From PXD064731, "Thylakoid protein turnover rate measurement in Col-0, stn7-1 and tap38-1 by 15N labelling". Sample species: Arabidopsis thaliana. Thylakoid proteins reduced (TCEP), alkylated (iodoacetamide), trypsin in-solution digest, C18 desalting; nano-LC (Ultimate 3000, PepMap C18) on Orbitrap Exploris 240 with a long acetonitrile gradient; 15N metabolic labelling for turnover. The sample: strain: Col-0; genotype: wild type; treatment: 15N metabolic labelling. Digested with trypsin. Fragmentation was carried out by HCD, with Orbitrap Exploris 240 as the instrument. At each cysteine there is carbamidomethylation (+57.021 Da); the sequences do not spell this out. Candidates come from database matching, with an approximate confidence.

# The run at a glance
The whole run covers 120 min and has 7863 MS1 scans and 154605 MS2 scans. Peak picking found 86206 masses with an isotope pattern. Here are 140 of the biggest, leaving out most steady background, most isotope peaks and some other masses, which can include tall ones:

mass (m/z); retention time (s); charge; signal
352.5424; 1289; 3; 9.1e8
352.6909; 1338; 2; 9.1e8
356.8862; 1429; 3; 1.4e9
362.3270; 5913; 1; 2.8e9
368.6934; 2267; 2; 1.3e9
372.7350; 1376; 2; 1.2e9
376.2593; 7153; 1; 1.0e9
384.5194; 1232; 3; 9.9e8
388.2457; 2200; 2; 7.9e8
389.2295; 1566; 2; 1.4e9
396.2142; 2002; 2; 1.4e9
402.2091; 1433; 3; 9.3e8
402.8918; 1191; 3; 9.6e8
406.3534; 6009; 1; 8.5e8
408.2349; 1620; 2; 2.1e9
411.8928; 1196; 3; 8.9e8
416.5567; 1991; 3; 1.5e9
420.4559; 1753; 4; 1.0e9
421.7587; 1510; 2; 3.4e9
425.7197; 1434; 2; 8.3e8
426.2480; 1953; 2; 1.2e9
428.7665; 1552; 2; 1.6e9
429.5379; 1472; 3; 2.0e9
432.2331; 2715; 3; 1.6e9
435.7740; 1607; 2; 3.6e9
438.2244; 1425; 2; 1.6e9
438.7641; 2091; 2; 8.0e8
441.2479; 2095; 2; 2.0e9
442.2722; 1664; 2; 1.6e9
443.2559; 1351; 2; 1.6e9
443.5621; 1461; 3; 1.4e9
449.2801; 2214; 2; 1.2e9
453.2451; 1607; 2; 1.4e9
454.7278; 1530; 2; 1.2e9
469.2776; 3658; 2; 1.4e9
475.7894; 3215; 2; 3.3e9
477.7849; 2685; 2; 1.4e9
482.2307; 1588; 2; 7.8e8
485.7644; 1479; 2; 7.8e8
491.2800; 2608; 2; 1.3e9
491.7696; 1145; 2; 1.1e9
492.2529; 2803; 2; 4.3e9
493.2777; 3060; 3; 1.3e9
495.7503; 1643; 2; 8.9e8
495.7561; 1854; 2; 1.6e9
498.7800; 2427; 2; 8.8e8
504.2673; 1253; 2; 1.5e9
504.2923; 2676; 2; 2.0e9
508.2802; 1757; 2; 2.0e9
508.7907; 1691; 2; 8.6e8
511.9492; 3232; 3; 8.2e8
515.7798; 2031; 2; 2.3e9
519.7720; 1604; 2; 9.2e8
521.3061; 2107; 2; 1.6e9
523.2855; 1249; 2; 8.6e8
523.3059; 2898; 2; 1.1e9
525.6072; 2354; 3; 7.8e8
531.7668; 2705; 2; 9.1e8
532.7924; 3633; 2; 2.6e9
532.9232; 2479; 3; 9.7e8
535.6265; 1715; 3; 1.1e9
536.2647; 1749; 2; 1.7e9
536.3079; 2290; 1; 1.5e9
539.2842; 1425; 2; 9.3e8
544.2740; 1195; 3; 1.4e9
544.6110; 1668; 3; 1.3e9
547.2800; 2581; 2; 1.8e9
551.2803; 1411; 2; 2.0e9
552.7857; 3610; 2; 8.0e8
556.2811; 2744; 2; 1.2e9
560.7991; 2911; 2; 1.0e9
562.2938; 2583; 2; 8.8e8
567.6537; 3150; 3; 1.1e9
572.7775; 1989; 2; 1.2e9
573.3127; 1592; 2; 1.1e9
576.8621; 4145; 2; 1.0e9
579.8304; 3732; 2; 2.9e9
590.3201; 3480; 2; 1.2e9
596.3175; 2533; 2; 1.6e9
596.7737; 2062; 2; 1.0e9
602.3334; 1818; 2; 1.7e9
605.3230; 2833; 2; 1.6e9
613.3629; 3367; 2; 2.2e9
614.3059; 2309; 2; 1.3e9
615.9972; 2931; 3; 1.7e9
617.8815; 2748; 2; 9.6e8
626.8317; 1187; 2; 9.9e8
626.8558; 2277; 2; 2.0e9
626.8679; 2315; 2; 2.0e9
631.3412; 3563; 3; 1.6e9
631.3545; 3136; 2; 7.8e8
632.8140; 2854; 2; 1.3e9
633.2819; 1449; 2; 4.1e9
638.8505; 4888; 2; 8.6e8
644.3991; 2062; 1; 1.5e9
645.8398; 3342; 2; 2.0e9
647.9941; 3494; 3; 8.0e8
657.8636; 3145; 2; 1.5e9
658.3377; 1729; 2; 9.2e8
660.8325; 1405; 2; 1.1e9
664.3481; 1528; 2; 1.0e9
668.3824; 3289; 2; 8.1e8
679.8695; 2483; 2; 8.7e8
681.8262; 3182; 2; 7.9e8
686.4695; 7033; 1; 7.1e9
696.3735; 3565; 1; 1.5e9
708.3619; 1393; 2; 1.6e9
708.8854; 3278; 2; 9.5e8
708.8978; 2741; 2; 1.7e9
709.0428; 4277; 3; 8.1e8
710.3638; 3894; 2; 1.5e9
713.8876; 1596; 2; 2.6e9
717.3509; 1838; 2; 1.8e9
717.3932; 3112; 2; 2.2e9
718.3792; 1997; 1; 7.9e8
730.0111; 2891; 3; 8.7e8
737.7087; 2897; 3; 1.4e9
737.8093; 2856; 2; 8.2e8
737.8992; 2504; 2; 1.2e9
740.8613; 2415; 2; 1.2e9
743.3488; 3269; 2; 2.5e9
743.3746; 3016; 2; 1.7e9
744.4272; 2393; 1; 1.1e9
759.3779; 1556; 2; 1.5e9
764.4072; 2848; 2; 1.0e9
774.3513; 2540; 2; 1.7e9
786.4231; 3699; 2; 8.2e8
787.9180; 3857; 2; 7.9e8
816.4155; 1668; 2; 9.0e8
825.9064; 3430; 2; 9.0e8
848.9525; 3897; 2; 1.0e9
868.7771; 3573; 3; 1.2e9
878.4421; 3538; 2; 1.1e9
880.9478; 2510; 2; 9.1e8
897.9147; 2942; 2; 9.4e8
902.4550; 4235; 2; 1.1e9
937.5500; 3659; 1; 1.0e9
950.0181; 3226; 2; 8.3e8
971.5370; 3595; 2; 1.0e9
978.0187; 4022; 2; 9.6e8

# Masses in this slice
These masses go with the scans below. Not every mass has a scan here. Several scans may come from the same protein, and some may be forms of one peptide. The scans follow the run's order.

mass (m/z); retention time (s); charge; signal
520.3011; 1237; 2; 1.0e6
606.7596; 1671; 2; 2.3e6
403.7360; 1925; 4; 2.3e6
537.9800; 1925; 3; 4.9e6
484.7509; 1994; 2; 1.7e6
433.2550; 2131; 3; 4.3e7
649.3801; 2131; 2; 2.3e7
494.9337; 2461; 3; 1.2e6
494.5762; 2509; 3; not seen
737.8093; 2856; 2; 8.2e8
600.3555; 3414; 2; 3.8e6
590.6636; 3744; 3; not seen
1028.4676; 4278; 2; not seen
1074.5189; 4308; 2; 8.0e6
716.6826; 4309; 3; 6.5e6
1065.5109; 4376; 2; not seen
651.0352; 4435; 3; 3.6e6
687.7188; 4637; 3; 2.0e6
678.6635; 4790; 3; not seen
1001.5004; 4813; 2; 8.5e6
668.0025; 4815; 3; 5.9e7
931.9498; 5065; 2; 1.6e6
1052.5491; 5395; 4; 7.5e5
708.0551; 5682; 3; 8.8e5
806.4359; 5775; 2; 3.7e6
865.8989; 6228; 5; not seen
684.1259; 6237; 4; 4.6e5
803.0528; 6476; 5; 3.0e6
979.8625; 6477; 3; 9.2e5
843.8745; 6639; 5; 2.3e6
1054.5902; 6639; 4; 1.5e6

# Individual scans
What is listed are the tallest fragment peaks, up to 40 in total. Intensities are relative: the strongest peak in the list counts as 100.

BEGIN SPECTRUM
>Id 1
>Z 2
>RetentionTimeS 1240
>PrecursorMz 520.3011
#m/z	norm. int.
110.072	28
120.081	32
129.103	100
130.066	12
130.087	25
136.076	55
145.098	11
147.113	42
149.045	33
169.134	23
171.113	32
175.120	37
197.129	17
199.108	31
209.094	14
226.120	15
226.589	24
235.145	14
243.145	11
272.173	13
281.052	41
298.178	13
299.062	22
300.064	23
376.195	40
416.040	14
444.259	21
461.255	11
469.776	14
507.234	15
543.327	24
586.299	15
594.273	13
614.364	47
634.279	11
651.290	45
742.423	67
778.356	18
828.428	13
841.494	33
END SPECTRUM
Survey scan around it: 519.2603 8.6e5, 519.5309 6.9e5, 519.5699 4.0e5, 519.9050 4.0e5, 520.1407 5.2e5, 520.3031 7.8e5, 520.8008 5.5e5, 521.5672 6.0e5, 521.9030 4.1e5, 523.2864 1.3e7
ID: TPVQAVATPR
Assignment confidence: 99%
Protein: Cytochrome P450 98A3 (CYP98A3, O22203)
Peak annotations: 742.423 [y7] | 614.364 [y6] | 175.120 [y1] | 841.494 [y8] | 171.113 [a2] | 199.108 [b2] | 543.327 [y5] | 444.259 [y4] | 469.776 [y9++] | 298.178 [b3] | 272.173 [y2]
Further peaks fit a co-eluting peptide: NKPGGFSSMGSMGSGR (3+), giving 243.145 [b2] | 376.195 [y4] | 507.234 [y5] | 594.273 [y6] | 651.290 [y7]

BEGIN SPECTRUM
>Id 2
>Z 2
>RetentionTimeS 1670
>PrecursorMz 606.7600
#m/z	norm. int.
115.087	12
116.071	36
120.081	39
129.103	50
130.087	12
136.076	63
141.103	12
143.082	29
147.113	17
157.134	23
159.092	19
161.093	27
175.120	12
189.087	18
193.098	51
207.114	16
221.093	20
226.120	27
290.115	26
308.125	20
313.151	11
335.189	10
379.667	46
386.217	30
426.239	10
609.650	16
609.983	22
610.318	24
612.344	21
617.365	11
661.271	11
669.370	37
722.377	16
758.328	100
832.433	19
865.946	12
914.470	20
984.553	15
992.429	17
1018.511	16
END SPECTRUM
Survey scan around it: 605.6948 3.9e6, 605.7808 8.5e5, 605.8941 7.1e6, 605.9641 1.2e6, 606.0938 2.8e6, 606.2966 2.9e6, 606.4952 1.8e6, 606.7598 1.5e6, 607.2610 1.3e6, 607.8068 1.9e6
ID: GYSFPCDGPGR
Assignment confidence: 99%
Protein: Photosystem I P700 chlorophyll a apoprotein A2 (psaB, P56767)
Peak annotations: 758.328 [y7] | 136.076 [Y immonium] | 193.098 [a2] | 379.667 [y7++] | 120.081 [F immonium] | 386.217 [y4] | 290.115 [b3-H2O] | 221.093 [b2] | 308.125 [b3] | 992.429 [y9] | 175.120 [y1] | 661.271 [y6]

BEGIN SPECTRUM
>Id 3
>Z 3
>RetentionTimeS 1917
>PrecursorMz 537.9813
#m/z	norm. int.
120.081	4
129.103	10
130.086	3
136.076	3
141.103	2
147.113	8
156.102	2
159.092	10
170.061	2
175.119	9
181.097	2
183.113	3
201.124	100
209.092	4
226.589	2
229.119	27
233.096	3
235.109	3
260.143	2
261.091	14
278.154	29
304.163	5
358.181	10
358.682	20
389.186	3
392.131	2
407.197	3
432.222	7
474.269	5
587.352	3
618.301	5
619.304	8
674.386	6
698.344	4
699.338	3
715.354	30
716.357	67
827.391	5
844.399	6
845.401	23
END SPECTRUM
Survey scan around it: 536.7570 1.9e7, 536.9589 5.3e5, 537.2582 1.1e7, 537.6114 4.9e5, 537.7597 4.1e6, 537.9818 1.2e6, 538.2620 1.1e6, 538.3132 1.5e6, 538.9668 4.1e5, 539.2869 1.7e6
ID: WKDKPVALSIVQ[+0.9840]AR
Assignment confidence: 75%
Protein: Photosystem I P700 chlorophyll a apoprotein A2 (psaB, P56767), if the peptide is right
Peak annotations: 159.092 [W immonium] | 175.119 [y1] | 674.386 [y6] | 474.269 [y4] | 587.352 [y5]

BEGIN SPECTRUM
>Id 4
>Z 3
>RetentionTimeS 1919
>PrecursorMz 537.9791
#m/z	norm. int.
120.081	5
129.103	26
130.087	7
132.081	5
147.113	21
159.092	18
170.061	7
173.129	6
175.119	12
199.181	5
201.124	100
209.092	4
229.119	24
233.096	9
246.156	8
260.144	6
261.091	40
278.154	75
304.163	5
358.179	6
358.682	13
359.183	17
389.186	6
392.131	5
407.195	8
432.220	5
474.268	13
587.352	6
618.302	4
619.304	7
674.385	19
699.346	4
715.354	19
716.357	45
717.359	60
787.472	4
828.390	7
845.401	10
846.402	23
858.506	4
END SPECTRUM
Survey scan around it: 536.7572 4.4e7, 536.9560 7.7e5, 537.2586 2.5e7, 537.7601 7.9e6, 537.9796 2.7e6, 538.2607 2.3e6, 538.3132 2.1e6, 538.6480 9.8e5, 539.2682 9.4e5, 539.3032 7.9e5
ID: WKDKPVALSIVQ[+0.9840]AR
Assignment confidence: 90%
Protein: Photosystem I P700 chlorophyll a apoprotein A2 (psaB, P56767)
Peak annotations: 674.385 [y6] | 159.092 [W immonium] | 474.268 [y4] | 175.119 [y1] | 246.156 [y2] | 587.352 [y5] | 787.472 [y7] | 858.506 [y8]

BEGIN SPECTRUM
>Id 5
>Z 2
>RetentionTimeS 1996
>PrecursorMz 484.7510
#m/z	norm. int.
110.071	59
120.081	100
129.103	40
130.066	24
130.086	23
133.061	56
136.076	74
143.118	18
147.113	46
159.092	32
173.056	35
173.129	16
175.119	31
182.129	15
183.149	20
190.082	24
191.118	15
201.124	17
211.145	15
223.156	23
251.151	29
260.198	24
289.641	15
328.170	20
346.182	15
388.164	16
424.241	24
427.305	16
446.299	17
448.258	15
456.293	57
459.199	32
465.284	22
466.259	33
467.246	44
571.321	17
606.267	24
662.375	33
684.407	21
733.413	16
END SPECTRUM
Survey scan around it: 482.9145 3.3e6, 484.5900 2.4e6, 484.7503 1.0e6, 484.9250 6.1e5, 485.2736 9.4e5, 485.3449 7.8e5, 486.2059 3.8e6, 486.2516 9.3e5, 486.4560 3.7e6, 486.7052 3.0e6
ID: HITLWQGN
Assignment confidence: 95%
Protein: Photosystem I P700 chlorophyll a apoprotein A2 (psaB, P56767)
Peak annotations: 110.071 [H immonium] | 133.061 [y1] | 173.056 [y2-NH3] | 159.092 [W immonium] | 251.151 [b2] | 190.082 [y2] | 223.156 [a2] | 465.284 [b4]

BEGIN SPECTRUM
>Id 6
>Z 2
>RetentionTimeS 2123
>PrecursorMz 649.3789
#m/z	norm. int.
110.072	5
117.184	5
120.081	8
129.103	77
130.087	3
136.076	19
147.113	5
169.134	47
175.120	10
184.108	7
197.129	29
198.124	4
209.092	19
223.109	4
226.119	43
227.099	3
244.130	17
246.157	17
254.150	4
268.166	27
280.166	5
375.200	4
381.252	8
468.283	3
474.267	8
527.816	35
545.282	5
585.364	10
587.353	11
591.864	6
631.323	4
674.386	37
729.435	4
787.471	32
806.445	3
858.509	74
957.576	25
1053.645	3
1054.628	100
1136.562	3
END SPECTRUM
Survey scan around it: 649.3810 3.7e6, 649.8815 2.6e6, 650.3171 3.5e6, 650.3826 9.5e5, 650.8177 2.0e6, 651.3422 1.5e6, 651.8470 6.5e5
Against scan 4, this peptide measures about 314.17 Da lighter. Shared peaks include scan 4's y1, y2, y4, y5, y6, y7 and y8.
ID: DKPVALSIVQ[+0.9840]AR
Assignment confidence: 99%
Protein: Photosystem I P700 chlorophyll a apoprotein A2 (psaB, P56767)
Peak annotations: 1054.628 [y10] | 858.509 [y8] | 169.134 [internal-PV-CO] | 226.119 [b2-H2O] | 674.386 [y6] | 527.816 [y10++] | 787.471 [y7] | 197.129 [internal-PV] | 268.166 [internal-PVA] | 957.576 [y9] | 244.130 [b2] | 246.157 [y2] | 587.353 [y5] | 175.120 [y1] | 381.252 [internal-PVAL] | 474.267 [y4] | 591.864 [y11++] | 375.200 [y3] | 468.283 [internal-PVALS]

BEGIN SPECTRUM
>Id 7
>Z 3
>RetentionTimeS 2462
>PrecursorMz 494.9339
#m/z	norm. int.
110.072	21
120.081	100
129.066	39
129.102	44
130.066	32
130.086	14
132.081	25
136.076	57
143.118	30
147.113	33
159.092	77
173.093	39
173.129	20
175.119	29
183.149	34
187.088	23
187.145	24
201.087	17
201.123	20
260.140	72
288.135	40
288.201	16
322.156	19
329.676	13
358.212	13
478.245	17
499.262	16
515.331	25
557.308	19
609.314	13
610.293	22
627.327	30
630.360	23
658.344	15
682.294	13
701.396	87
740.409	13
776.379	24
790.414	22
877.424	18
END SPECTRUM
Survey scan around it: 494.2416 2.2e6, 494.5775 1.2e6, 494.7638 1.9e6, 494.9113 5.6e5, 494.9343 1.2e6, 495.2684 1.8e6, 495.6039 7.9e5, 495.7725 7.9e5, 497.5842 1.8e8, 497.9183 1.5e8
ID: PIFAQWIQSAHGK
Assignment confidence: 99%
Protein: Photosystem I P700 chlorophyll a apoprotein A2 (psaB, P56767)
Peak annotations: 120.081 [F immonium] | 159.092 [W immonium] | 129.102 [y1-H2O] | 183.149 [a2] | 147.113 [y1] | 627.327 [y6] | 610.293 [y6-NH3] | 110.072 [H immonium] | 557.308 [b5] | 499.262 [y5] | 130.086 [y1-NH3] | 609.314 [y6-H2O] | 358.212 [b3] | 740.409 [y7]

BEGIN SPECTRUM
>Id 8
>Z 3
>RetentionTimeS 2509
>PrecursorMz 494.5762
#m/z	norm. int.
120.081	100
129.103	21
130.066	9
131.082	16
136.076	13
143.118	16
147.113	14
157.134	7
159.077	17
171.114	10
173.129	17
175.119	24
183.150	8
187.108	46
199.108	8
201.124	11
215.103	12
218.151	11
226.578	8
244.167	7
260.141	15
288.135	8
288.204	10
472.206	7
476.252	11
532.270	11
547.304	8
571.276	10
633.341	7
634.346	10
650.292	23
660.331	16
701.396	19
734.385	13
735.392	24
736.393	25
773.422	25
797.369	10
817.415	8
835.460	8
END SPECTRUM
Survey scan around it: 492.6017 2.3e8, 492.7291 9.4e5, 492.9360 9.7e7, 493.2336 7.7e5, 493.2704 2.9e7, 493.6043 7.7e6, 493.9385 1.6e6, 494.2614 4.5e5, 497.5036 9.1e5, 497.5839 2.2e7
ID: unidentified

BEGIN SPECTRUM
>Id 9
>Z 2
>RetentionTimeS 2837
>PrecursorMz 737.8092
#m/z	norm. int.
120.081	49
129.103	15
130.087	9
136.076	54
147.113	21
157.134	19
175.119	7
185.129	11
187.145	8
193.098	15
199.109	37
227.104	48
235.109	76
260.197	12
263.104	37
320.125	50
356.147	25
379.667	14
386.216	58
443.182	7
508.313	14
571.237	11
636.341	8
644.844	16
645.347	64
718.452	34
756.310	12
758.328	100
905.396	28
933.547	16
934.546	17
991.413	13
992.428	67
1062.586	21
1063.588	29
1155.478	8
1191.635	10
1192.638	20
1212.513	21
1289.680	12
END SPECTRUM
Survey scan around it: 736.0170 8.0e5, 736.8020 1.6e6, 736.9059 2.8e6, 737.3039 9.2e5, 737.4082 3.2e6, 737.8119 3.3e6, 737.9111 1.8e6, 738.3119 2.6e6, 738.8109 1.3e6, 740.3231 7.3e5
Against scan 2, the neutral mass is about 262.10 Da heavier. Shared peaks include scan 2's y1, y4, y7, y7++ and y9.
ID: DFGYSFPCDGPGR
Assignment confidence: 99%
Protein: Photosystem I P700 chlorophyll a apoprotein A2 (psaB, P56767)
Peak annotations: 758.328 [y7] | 235.109 [a2] | 992.428 [y9] | 386.216 [y4] | 136.076 [Y immonium] | 320.125 [b3] | 120.081 [F immonium] | 263.104 [b2] | 905.396 [y8] | 1212.513 [y11] | 379.667 [y7++] | 175.119 [y1]
Further peaks fit a co-eluting peptide: LAPEESQPITFLK (2+), giving 147.113 [y1] | 185.129 [b2] | 260.197 [y2] | 508.313 [y4] | 718.452 [y6] | 933.547 [y8] | 1062.586 [y9] | 1191.635 [y10]

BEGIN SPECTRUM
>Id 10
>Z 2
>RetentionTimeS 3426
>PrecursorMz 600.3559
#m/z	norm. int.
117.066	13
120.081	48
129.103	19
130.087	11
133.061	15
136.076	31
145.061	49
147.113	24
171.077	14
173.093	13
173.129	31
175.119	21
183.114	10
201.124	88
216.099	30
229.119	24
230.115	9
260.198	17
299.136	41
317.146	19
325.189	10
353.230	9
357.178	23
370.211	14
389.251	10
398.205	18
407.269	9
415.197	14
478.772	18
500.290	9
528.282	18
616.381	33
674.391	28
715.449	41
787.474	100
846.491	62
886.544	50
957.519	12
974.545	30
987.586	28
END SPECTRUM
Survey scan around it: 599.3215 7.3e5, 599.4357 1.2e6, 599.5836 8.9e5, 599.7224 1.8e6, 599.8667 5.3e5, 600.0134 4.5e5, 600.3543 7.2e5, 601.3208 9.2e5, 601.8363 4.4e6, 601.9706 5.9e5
ID: no reliable match

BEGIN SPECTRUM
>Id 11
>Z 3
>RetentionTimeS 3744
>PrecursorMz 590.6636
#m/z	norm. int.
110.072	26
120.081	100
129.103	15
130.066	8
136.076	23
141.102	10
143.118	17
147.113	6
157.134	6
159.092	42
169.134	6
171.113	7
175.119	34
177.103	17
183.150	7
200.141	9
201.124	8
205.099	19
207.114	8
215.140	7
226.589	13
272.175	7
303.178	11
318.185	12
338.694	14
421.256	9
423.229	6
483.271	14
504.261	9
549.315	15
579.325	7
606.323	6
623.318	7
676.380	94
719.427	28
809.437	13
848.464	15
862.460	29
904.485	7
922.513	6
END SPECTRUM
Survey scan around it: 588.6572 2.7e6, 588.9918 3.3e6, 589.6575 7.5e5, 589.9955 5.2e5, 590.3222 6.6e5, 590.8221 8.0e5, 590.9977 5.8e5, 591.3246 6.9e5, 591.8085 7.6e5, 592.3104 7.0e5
ID: GLLHPYQLEGLNFLR
Assignment confidence: 99%
Protein: CHD3-type chromatin-remodeling factor PICKLE (PKL, Q9S775)
Peak annotations: 120.081 [F immonium] | 175.119 [y1] | 719.427 [y6] | 110.072 [H immonium] | 136.076 [Y immonium] | 143.118 [a2] | 549.315 [y4] | 848.464 [y7] | 809.437 [b7] | 421.256 [b4] | 171.113 [b2] | 922.513 [b8]

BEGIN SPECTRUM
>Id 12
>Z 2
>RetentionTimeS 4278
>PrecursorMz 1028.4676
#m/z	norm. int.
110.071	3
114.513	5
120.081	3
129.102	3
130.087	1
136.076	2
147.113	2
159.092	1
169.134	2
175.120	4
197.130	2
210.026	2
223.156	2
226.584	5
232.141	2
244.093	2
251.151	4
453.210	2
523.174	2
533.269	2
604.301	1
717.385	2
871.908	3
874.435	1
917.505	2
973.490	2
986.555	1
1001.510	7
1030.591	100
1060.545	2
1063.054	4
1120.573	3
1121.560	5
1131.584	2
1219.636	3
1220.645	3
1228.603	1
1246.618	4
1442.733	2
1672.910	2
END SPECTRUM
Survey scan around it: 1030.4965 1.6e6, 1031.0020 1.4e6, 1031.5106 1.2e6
ID: unknown

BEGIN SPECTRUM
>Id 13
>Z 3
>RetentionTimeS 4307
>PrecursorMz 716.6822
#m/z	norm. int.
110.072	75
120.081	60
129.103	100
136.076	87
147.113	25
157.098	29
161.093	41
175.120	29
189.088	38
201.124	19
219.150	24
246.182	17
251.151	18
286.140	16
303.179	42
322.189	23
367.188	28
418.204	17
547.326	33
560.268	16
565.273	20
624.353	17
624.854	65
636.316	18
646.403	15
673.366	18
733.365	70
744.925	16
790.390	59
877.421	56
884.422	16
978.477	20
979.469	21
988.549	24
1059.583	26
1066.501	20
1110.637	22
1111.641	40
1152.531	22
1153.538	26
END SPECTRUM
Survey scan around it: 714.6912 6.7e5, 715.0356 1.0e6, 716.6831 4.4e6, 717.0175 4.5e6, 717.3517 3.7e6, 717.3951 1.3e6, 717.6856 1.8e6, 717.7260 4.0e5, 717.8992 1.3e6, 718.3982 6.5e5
ID: TSYGFDVLLSSTSGPAFN[+0.9840]AGR
Assignment confidence: 99%
Protein: Photosystem I P700 chlorophyll a apoprotein A2 (psaB, P56767)
Peak annotations: 136.076 [Y immonium] | 733.365 [y7] | 120.081 [F immonium] | 790.390 [y8] | 877.421 [y9] | 303.179 [y3] | 161.093 [a2] | 189.088 [b2] | 175.120 [y1] | 367.188 [y7++] | 1153.538 [y12 isotope] | 1152.531 [y12] | 565.273 [y5] | 978.477 [y10] | 201.124 [internal-LS] | 636.316 [y6] | 418.204 [y4]

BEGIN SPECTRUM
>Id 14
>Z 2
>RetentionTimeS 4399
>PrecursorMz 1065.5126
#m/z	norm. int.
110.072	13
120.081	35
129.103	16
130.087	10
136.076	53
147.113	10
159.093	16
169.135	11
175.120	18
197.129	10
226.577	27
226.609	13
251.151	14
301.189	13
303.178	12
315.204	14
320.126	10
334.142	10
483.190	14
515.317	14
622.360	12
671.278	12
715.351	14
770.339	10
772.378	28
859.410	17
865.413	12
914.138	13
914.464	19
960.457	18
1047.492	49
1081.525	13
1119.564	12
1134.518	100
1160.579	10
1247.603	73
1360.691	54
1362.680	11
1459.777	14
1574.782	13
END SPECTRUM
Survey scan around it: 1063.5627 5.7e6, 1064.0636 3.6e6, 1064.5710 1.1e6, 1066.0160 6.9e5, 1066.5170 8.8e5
Compared with scan 13, this peptide measures about 18.01 Da lighter. Recurring here: scan 13's y1 and y3. Moved by the same mass: that scan's y7 to 715.351, y8 to 772.378, y9 to 859.410, y10 to 960.457, y12 to 1134.518.
ID: TSYGFDVLLSSTSGPAFN[-17.0265]AGR
Assignment confidence: 70%
Protein: Photosystem I P700 chlorophyll a apoprotein A2 (psaB, P56767), if the peptide is right
Peak annotations: 1134.518 [y12] | 1247.603 [y13] | 1360.691 [y14] | 136.076 [Y immonium] | 1047.492 [y11] | 120.081 [F immonium] | 772.378 [y8] | 175.120 [y1] | 960.457 [y10] | 859.410 [y9] | 483.190 [internal-YGFD] | 715.351 [y7] | 1459.777 [y15] | 1574.782 [y16] | 303.178 [y3] | 865.413 [b8-H2O] | 671.278 [b6] | 770.339 [b7] | 334.142 [b3-H2O] | 320.126 [internal-GFD]

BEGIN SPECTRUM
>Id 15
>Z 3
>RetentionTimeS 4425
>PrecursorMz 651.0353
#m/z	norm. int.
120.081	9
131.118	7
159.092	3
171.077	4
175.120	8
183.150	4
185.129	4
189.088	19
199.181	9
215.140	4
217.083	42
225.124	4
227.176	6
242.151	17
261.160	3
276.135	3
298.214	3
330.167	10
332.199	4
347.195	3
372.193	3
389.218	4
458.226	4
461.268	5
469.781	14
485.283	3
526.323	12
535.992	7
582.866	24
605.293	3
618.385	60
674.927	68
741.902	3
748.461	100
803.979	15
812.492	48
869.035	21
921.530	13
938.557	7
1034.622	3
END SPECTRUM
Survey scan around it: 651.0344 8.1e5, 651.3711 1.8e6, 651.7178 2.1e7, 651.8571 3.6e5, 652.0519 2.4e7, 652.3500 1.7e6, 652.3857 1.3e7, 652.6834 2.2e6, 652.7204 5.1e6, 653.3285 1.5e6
ID: ILIEPIFAQWIQSAHGK
Assignment confidence: 25%
Next best: KALNKEERPSEQRPIR - 20%
Protein: Photosystem I P700 chlorophyll a apoprotein A2 (psaB, P56767), if the peptide is right
Peak annotations under the best match: 120.081 [F immonium] | 199.181 [a2] | 227.176 [b2] | 741.902 [y13++] | 159.092 [W immonium]

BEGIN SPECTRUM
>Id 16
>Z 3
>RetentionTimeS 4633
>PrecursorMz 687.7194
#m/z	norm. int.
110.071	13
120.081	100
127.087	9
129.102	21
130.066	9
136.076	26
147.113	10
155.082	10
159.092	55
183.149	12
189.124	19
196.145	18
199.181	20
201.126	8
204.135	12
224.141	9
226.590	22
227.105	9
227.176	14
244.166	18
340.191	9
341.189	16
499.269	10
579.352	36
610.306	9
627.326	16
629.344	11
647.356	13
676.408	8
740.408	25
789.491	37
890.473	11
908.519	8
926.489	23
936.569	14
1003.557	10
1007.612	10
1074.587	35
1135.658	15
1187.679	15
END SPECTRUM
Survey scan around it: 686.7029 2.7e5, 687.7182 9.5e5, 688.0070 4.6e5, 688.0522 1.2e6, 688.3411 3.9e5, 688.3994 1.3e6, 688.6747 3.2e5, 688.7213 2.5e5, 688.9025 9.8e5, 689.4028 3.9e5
Against scan 7, the neutral mass is about 578.36 Da heavier. Shared peaks include that scan's y1, y5, y6 and y7. Shifted by that mass: scan 7's b3 to 936.569 (b8 here), b5 to 1135.658 (b10 here).
ID: QILIE[-18.0106]PIFAQWIQSAHGK
Assignment confidence: 65%
Protein: Photosystem I P700 chlorophyll a apoprotein A2 (psaB, P56767), if the peptide is right
Peak annotations: 120.081 [F immonium] | 159.092 [W immonium] | 789.491 [b7] | 579.352 [b5] | 740.408 [y7] | 926.489 [y8] | 129.102 [y1-H2O] | 199.181 [internal-IL-CO] | 627.326 [y6] | 1135.658 [b10] | 227.176 [internal-IL] | 936.569 [b8] | 110.071 [H immonium] | 204.135 [y2] | 147.113 [y1] | 499.269 [y5] | 224.141 [b2-H2O] | 676.408 [b6]

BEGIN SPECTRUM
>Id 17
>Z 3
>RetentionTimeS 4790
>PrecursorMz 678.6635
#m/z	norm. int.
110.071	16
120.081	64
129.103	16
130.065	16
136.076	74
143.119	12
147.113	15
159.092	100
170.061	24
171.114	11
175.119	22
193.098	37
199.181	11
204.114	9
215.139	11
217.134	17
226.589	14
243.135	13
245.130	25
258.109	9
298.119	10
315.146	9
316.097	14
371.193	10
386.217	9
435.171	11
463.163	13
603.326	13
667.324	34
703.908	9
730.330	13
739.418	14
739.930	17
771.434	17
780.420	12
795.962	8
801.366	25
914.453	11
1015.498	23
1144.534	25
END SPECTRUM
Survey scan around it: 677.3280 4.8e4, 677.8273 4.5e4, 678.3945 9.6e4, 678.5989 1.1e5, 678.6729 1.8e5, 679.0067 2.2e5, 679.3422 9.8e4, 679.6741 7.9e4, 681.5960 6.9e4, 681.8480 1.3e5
ID: GYWQELIETLAW[+31.9898]AHER
Assignment confidence: 35%
Protein: Photosystem I P700 chlorophyll a apoprotein A2 (psaB, P56767), if the peptide is right
Peak annotations: 159.092 [W immonium] | 136.076 [Y immonium] | 193.098 [a2] | 801.366 [y6] | 1144.534 [y9] | 1015.498 [y8] | 175.119 [y1] | 110.071 [H immonium] | 730.330 [y5] | 243.135 [internal-EL] | 914.453 [y7] | 215.139 [internal-TL] | 371.193 [internal-QEL] | 315.146 [internal-WQ] | 258.109 [internal-QE]

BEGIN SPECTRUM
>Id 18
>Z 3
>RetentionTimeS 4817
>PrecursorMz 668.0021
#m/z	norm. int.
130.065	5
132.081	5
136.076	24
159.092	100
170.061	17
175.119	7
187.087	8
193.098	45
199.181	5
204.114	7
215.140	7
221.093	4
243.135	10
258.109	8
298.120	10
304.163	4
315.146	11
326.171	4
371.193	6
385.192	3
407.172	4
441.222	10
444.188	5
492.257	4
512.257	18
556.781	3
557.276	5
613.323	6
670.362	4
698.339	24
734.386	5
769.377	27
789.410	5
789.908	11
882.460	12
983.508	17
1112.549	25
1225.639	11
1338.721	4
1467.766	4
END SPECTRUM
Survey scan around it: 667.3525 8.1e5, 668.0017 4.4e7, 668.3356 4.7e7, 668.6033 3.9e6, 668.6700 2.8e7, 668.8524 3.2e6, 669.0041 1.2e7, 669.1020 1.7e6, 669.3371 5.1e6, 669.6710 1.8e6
ID: GYWQELIETLAWAHER
Assignment confidence: 99%
Protein: Photosystem I P700 chlorophyll a apoprotein A2 (psaB, P56767)
Peak annotations: 159.092 [W immonium] | 193.098 [a2] | 769.377 [y6] | 1112.549 [y9] | 698.339 [y5] | 136.076 [Y immonium] | 512.257 [y4] | 983.508 [y8] | 882.460 [y7] | 315.146 [internal-WQ] | 789.908 [y13-NH3++] | 1225.639 [y10] | 243.135 [internal-EL] | 441.222 [y3] | 258.109 [internal-QE] | 175.119 [y1] | 215.140 [internal-TL] | 371.193 [internal-QEL] | 613.323 [y10++] | 444.188 [internal-WQE] | 557.276 [internal-WQEL] | 734.386 [y12++] | 789.410 [y13-H2O++] | 221.093 [b2] | 1338.721 [y11] | 304.163 [y2] | 407.172 [b3] | 1467.766 [y12] | 492.257 [y8++] | 556.781 [y9++] | 385.192 [y6++]

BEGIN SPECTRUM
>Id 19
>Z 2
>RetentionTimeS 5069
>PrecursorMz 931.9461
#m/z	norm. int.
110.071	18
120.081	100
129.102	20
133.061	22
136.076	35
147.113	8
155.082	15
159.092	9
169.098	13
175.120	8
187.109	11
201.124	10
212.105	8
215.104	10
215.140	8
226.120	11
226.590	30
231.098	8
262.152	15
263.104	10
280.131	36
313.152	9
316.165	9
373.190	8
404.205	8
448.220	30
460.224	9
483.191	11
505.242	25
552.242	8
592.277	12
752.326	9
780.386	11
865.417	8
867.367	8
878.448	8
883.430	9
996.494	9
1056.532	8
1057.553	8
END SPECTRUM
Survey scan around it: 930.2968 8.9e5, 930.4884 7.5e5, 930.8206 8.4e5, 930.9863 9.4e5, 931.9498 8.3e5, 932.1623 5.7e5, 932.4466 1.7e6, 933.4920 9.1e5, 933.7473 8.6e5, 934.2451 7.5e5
Relative to scan 13, this peptide measures about 285.15 Da lighter. Moved by the same mass: that scan's y4 to 133.061 (y1 here), y5 to 280.131 (y2 here), y7 to 448.220 (y4 here), y8 to 505.242 (y5 here), y9 to 592.277 (y6 here).
ID: TSYGFDVLLSSTSGPAFN
Assignment confidence: 90%
Protein: Photosystem I P700 chlorophyll a apoprotein A2 (psaB, P56767)
Peak annotations: 120.081 [F immonium] | 280.131 [y2] | 136.076 [Y immonium] | 448.220 [y4] | 505.242 [y5] | 133.061 [y1] | 155.082 [internal-GP] | 169.098 [internal-PA] | 592.277 [y6] | 226.120 [internal-GPA] | 187.109 [internal-DV-CO] | 483.191 [internal-YGFD] | 215.104 [internal-DV] | 263.104 [y2-NH3] | 201.124 [internal-LS] | 313.152 [internal-SGPA] | 316.165 [internal-PAF] | 752.326 [b7-H2O] | 883.430 [b8] | 996.494 [b9] | 865.417 [b8-H2O] | 373.190 [internal-GPAF]

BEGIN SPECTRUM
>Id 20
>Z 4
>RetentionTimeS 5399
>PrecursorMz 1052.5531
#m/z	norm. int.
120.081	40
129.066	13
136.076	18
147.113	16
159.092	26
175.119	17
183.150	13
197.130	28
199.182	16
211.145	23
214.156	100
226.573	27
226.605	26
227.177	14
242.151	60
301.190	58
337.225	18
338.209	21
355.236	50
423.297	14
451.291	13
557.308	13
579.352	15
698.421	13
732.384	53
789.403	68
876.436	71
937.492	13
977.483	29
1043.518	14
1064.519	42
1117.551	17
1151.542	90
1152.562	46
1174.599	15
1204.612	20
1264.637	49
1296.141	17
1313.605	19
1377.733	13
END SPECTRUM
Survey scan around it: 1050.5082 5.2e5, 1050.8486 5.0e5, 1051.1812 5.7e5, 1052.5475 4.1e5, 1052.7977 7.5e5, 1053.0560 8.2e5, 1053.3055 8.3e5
ID: QILIEPIFAQWIQSAHGKTSYGFDVLLSSTSGPAFNAGR
Assignment confidence: 90%
Protein: Photosystem I P700 chlorophyll a apoprotein A2 (psaB, P56767)
Peak annotations: 214.156 [a2] | 1151.542 [y12] | 876.436 [y9] | 789.403 [y8] | 242.151 [b2] | 732.384 [y7] | 355.236 [b3] | 1264.637 [y13] | 1064.519 [y11] | 120.081 [F immonium] | 977.483 [y10] | 159.092 [W immonium] | 211.145 [internal-PI] | 338.209 [b3-NH3] | 136.076 [Y immonium] | 337.225 [b3-H2O] | 175.119 [y1] | 199.182 [internal-IL-CO] | 579.352 [b5-H2O] | 227.177 [internal-IL] | 1377.733 [y14] | 183.150 [internal-PI-CO] | 129.066 [internal-AG] | 557.308 [internal-PIFAQ] | 451.291 [b4-NH3]

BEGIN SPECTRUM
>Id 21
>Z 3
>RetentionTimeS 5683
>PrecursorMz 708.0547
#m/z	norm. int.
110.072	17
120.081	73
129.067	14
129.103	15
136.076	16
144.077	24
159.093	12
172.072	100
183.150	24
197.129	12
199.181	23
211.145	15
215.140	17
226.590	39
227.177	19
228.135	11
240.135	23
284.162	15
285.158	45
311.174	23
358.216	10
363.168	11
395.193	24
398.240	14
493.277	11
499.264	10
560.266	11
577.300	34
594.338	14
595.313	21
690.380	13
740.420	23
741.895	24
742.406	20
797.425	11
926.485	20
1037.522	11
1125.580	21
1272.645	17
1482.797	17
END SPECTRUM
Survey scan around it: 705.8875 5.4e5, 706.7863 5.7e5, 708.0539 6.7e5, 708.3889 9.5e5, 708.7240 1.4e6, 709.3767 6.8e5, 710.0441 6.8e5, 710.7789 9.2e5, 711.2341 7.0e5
ID: [+43.0058]-QILIEPIFAQWIQSAHGK
Assignment confidence: 40%
Protein: Photosystem I P700 chlorophyll a apoprotein A2 (psaB, P56767), if the peptide is right
Peak annotations: 172.072 [b1] | 120.081 [F immonium] | 285.158 [b2] | 741.895 [y13++] | 183.150 [internal-PI-CO] | 144.077 [a1] | 199.181 [internal-IL-CO] | 1125.580 [y10] | 926.485 [y8] | 227.177 [internal-IL] | 1482.797 [y13] | 1272.645 [y11] | 110.072 [H immonium] | 129.103 [y1-H2O] | 211.145 [internal-PI] | 398.240 [b3] | 159.093 [W immonium] | 1037.522 [y9-NH3] | 358.216 [internal-PIF] | 499.264 [y5]

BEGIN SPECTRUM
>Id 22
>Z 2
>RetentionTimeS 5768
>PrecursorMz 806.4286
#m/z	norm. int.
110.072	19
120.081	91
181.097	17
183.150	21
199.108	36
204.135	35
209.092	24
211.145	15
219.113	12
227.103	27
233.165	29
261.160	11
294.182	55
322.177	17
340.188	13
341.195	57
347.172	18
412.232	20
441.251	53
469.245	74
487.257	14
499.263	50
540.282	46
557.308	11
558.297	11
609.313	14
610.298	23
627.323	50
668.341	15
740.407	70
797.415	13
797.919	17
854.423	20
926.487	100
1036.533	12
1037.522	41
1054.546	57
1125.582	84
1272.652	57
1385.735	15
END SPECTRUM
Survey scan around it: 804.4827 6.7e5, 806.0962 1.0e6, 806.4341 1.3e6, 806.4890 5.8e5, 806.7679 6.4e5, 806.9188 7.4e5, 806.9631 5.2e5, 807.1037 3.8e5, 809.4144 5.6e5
Relative to scan 7, this peptide measures about 129.06 Da heavier. Recurring here: scan 7's y5, y6 and y7.
ID: EPIFAQWIQSAHGK
Assignment confidence: 90%
Protein: Photosystem I P700 chlorophyll a apoprotein A2 (psaB, P56767)
Peak annotations: 926.487 [y8] | 120.081 [F immonium] | 1125.582 [y10] | 469.245 [b4-H2O] | 740.407 [y7] | 1054.546 [y9] | 1272.652 [y11] | 341.195 [y3] | 627.323 [y6] | 499.263 [y5] | 540.282 [b5-H2O] | 1037.522 [y9-NH3] | 199.108 [a2] | 204.135 [y2] | 233.165 [internal-IF-CO] | 227.103 [b2] | 209.092 [b2-H2O] | 610.298 [y6-NH3] | 183.150 [internal-PI-CO] | 854.423 [b7-H2O] | 412.232 [y4] | 110.072 [H immonium] | 347.172 [internal-FAQ] | 797.919 [p-H2O++ isotope] | 322.177 [b3-H2O] | 211.145 [internal-PI] | 668.341 [b6-H2O] | 1385.735 [y12] | 609.313 [y6-H2O] | 487.257 [b4] | 340.188 [b3] | 797.415 [p-H2O++] | 1036.533 [y9-H2O] | 219.113 [internal-FA] | 261.160 [internal-IF] | 557.308 [internal-PIFAQ] | 558.297 [b5]

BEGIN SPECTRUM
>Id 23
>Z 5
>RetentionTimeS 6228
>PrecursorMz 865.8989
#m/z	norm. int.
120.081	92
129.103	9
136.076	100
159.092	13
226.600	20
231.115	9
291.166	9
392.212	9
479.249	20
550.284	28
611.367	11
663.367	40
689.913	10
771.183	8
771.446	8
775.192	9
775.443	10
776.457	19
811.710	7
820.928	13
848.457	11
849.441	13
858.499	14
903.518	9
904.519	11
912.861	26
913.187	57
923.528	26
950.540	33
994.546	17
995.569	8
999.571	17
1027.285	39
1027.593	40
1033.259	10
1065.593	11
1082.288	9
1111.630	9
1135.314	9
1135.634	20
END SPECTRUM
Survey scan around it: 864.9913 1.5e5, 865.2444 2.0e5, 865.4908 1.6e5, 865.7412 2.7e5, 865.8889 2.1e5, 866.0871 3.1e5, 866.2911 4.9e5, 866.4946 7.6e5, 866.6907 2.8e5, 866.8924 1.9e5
ID: WKDKPVALSIVQARLVGLAHFSVGYIFTYAAFLIASTSGK
Assignment confidence: 90%
Protein: Photosystem I P700 chlorophyll a apoprotein A2 (psaB, P56767)
Peak annotations: 136.076 [Y immonium] | 120.081 [F immonium] | 913.187 [b25+++ isotope] | 663.367 [y7] | 950.540 [b26+++] | 550.284 [y6] | 912.861 [b25+++] | 923.528 [y9] | 479.249 [y5] | 776.457 [y8] | 994.546 [y10] | 999.571 [b27+++] | 858.499 [b24+++] | 159.092 [W immonium] | 1065.593 [y11] | 1033.259 [b28+++] | 291.166 [y3] | 392.212 [y4] | 129.103 [y1-H2O]

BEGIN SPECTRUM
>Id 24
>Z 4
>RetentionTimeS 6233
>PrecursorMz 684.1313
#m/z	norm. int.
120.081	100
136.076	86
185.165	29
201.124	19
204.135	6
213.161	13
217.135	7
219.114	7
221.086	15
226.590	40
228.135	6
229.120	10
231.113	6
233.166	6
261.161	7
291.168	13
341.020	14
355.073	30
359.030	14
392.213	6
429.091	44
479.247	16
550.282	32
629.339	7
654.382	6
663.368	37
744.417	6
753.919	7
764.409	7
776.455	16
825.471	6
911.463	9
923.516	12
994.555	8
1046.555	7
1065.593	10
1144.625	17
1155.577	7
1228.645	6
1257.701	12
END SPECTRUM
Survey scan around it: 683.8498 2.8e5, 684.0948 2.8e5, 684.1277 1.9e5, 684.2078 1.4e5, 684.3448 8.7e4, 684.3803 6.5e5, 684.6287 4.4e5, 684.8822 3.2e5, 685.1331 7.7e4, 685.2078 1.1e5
Against scan 23, this peptide measures about 1591.96 Da lighter. Shared peaks include scan 23's y4, y5, y6, y7, y8, y9, y10 and y11.
ID: LVGLAHFSVGYIFTYAAFLIASTSGK
Assignment confidence: 90%
Protein: Photosystem I P700 chlorophyll a apoprotein A2 (psaB, P56767)
Peak annotations: 120.081 [F immonium] | 136.076 [Y immonium] | 663.368 [y7] | 550.282 [y6] | 185.165 [a2] | 1144.625 [b11] | 479.247 [y5] | 776.455 [y8] | 213.161 [b2] | 291.168 [y3] | 1257.701 [b12] | 923.516 [y9] | 1065.593 [y11] | 994.555 [y10] | 219.114 [internal-AF] | 261.161 [internal-IF] | 744.417 [b14-H2O++] | 233.166 [internal-IF-CO] | 204.135 [y2] | 1228.645 [y12] | 392.213 [y4] | 825.471 [b8]

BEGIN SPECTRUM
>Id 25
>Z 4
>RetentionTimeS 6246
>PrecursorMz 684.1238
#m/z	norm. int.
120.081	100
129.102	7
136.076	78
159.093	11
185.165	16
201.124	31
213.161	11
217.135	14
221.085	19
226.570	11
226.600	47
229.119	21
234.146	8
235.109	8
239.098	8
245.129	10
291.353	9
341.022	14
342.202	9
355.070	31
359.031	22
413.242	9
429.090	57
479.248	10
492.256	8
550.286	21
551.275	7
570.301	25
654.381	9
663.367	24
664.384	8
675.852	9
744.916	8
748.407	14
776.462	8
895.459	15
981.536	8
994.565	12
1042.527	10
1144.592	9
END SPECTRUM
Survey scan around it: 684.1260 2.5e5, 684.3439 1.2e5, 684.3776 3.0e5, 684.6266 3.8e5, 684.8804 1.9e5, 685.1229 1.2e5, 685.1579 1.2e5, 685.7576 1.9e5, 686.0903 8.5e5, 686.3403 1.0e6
Same precursor as scan 24 and at about the same time. Shared peaks include that scan's b2, y5, y6, y7, y8 and y10.
ID: LVGLAHFSVGYIFTYAAFLIASTSGK
Assignment confidence: 90%
Protein: Photosystem I P700 chlorophyll a apoprotein A2 (psaB, P56767)
Peak annotations: 120.081 [F immonium] | 136.076 [Y immonium] | 663.367 [y7] | 550.286 [y6] | 185.165 [a2] | 994.565 [y10] | 213.161 [b2] | 479.248 [y5] | 413.242 [b8++] | 776.462 [y8] | 981.536 [b10] | 129.102 [y1-H2O]

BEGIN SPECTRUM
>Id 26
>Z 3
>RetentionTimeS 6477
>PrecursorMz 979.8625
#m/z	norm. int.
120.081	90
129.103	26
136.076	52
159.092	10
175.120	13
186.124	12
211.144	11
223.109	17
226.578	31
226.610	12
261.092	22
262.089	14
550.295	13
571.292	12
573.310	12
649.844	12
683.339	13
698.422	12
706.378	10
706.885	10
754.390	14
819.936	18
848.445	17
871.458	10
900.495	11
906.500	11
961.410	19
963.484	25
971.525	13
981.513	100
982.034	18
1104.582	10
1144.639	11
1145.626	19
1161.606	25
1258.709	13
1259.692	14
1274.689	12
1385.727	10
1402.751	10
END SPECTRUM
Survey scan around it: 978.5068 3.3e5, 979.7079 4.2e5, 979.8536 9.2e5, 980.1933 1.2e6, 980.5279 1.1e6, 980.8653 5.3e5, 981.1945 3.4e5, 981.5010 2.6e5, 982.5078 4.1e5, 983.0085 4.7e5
ID: LVGLAHFSVGYIFTYAAFLIASTSGKFG
Assignment confidence: 60%
Protein: Photosystem I P700 chlorophyll a apoprotein A2 (psaB, P56767), if the peptide is right
Peak annotations: 120.081 [F immonium] | 136.076 [Y immonium] | 223.109 [y2] | 683.339 [y7]

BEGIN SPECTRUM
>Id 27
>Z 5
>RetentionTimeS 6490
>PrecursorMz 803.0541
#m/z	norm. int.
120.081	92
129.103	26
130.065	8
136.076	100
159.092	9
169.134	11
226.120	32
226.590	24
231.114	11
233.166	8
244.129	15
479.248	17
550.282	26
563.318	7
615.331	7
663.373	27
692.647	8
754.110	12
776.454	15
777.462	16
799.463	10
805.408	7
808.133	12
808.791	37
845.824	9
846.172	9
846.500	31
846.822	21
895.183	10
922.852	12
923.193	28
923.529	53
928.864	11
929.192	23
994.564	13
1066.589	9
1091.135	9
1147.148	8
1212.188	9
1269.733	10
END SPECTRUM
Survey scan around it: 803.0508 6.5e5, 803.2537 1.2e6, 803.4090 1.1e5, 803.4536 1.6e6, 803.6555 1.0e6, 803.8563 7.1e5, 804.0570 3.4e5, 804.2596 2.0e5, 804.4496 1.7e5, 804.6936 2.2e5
Compared with scan 23, this peptide measures about 314.22 Da lighter. Shared peaks include scan 23's y5, y6, y7, y8, y9 and y10. Shifted by that mass, divided by the ion's charge: that scan's b25+++ to 808.133 (b23+++ here).
ID: DKPVALSIVQARLVGLAHFSVGYIFTYAAFLIASTSGK
Assignment confidence: 60%
Protein: Photosystem I P700 chlorophyll a apoprotein A2 (psaB, P56767), if the peptide is right
Peak annotations: 136.076 [Y immonium] | 120.081 [F immonium] | 923.529 [y9] | 226.120 [b2-H2O] | 663.373 [y7] | 129.103 [y1-H2O] | 550.282 [y6] | 479.248 [y5] | 776.454 [y8] | 244.129 [b2] | 994.564 [y10] | 808.133 [b23+++] | 799.463 [p-H2O^5] | 845.824 [b24+++]

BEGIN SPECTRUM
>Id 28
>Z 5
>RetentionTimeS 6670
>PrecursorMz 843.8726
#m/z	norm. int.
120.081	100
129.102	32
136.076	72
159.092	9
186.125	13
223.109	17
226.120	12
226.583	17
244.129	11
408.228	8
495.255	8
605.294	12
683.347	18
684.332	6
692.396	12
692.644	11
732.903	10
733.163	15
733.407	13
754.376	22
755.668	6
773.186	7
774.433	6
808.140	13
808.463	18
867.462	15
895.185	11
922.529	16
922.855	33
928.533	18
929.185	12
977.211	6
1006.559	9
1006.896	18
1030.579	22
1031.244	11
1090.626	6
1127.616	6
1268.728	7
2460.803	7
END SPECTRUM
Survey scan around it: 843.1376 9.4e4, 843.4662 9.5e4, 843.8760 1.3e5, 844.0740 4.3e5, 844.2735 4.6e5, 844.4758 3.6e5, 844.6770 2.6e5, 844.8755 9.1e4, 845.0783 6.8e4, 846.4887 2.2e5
ID: DKPVALSIVQARLVGLAHFSVGYIFTYAAFLIASTSGKFG
Assignment confidence: 90%
Protein: Photosystem I P700 chlorophyll a apoprotein A2 (psaB, P56767)
Peak annotations: 120.081 [F immonium] | 136.076 [Y immonium] | 754.376 [y8] | 1006.896 [b28+++ isotope] | 928.533 [b26+++] | 683.347 [y7] | 223.109 [y2] | 867.462 [y9] | 808.140 [b23+++] | 186.125 [internal-GK] | 226.120 [b2-H2O] | 244.129 [b2] | 1006.559 [b28+++] | 408.228 [y4] | 495.255 [y5] | 1127.616 [y11]

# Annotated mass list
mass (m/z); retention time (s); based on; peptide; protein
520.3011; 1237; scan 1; TPVQAVATPR; CYP98A3
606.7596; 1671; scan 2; GYSFPCDGPGR; psaB
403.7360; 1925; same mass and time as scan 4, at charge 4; WKDKPVALSIVQ[+0.9840]AR; psaB
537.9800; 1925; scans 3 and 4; WKDKPVALSIVQ[+0.9840]AR; psaB
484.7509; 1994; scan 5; HITLWQGN; psaB
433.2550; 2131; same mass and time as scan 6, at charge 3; DKPVALSIVQ[+0.9840]AR; psaB
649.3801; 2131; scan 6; DKPVALSIVQ[+0.9840]AR; psaB
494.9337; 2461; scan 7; PIFAQWIQSAHGK; psaB
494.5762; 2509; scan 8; unknown; -
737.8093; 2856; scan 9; DFGYSFPCDGPGR; psaB
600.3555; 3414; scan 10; unknown; -
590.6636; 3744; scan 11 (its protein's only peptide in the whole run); GLLHPYQLEGLNFLR; PKL (rests on one peptide)
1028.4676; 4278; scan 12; unknown; -
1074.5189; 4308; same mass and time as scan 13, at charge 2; TSYGFDVLLSSTSGPAFN[+0.9840]AGR; psaB
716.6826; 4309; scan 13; TSYGFDVLLSSTSGPAFN[+0.9840]AGR; psaB
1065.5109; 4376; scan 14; TSYGFDVLLSSTSGPAFN[-17.0265]AGR (uncertain); psaB, if the peptide is right
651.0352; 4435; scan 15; ILIEPIFAQWIQSAHGK (only a guess); psaB, if the peptide is right
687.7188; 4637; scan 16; QILIE[-18.0106]PIFAQWIQSAHGK (uncertain); psaB, if the peptide is right
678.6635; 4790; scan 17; GYWQELIETLAW[+31.9898]AHER (only a guess); psaB, if the peptide is right
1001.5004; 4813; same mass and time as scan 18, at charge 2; GYWQELIETLAWAHER; psaB
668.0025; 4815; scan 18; GYWQELIETLAWAHER; psaB
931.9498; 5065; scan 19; TSYGFDVLLSSTSGPAFN; psaB
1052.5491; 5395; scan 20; QILIEPIFAQWIQSAHGKTSYGFDVLLSSTSGPAFNAGR; psaB
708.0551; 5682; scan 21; [+43.0058]-QILIEPIFAQWIQSAHGK (only a guess); psaB, if the peptide is right
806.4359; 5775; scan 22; EPIFAQWIQSAHGK; psaB
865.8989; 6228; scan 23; WKDKPVALSIVQARLVGLAHFSVGYIFTYAAFLIASTSGK; psaB
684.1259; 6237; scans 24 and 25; LVGLAHFSVGYIFTYAAFLIASTSGK; psaB
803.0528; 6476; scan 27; DKPVALSIVQARLVGLAHFSVGYIFTYAAFLIASTSGK (uncertain); psaB, if the peptide is right
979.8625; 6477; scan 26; LVGLAHFSVGYIFTYAAFLIASTSGKFG (uncertain); psaB, if the peptide is right
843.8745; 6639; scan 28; DKPVALSIVQARLVGLAHFSVGYIFTYAAFLIASTSGKFG; psaB
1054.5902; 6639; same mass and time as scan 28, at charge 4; DKPVALSIVQARLVGLAHFSVGYIFTYAAFLIASTSGKFG; psaB

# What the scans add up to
- Scans 2, 4, 5, 6, 7, 9, 13, 18, 19, 20, 22, 23, 24, 25 and 28: 14 peptides of Photosystem I P700 chlorophyll a apoprotein A2 (psaB, P56767). These scans cover residues 452-490, 552-564, 598-605, 669-684 and 693-734 of its 734 residues. Scans 3, 14, 15, 16, 17, 21, 26 and 27 may belong here too.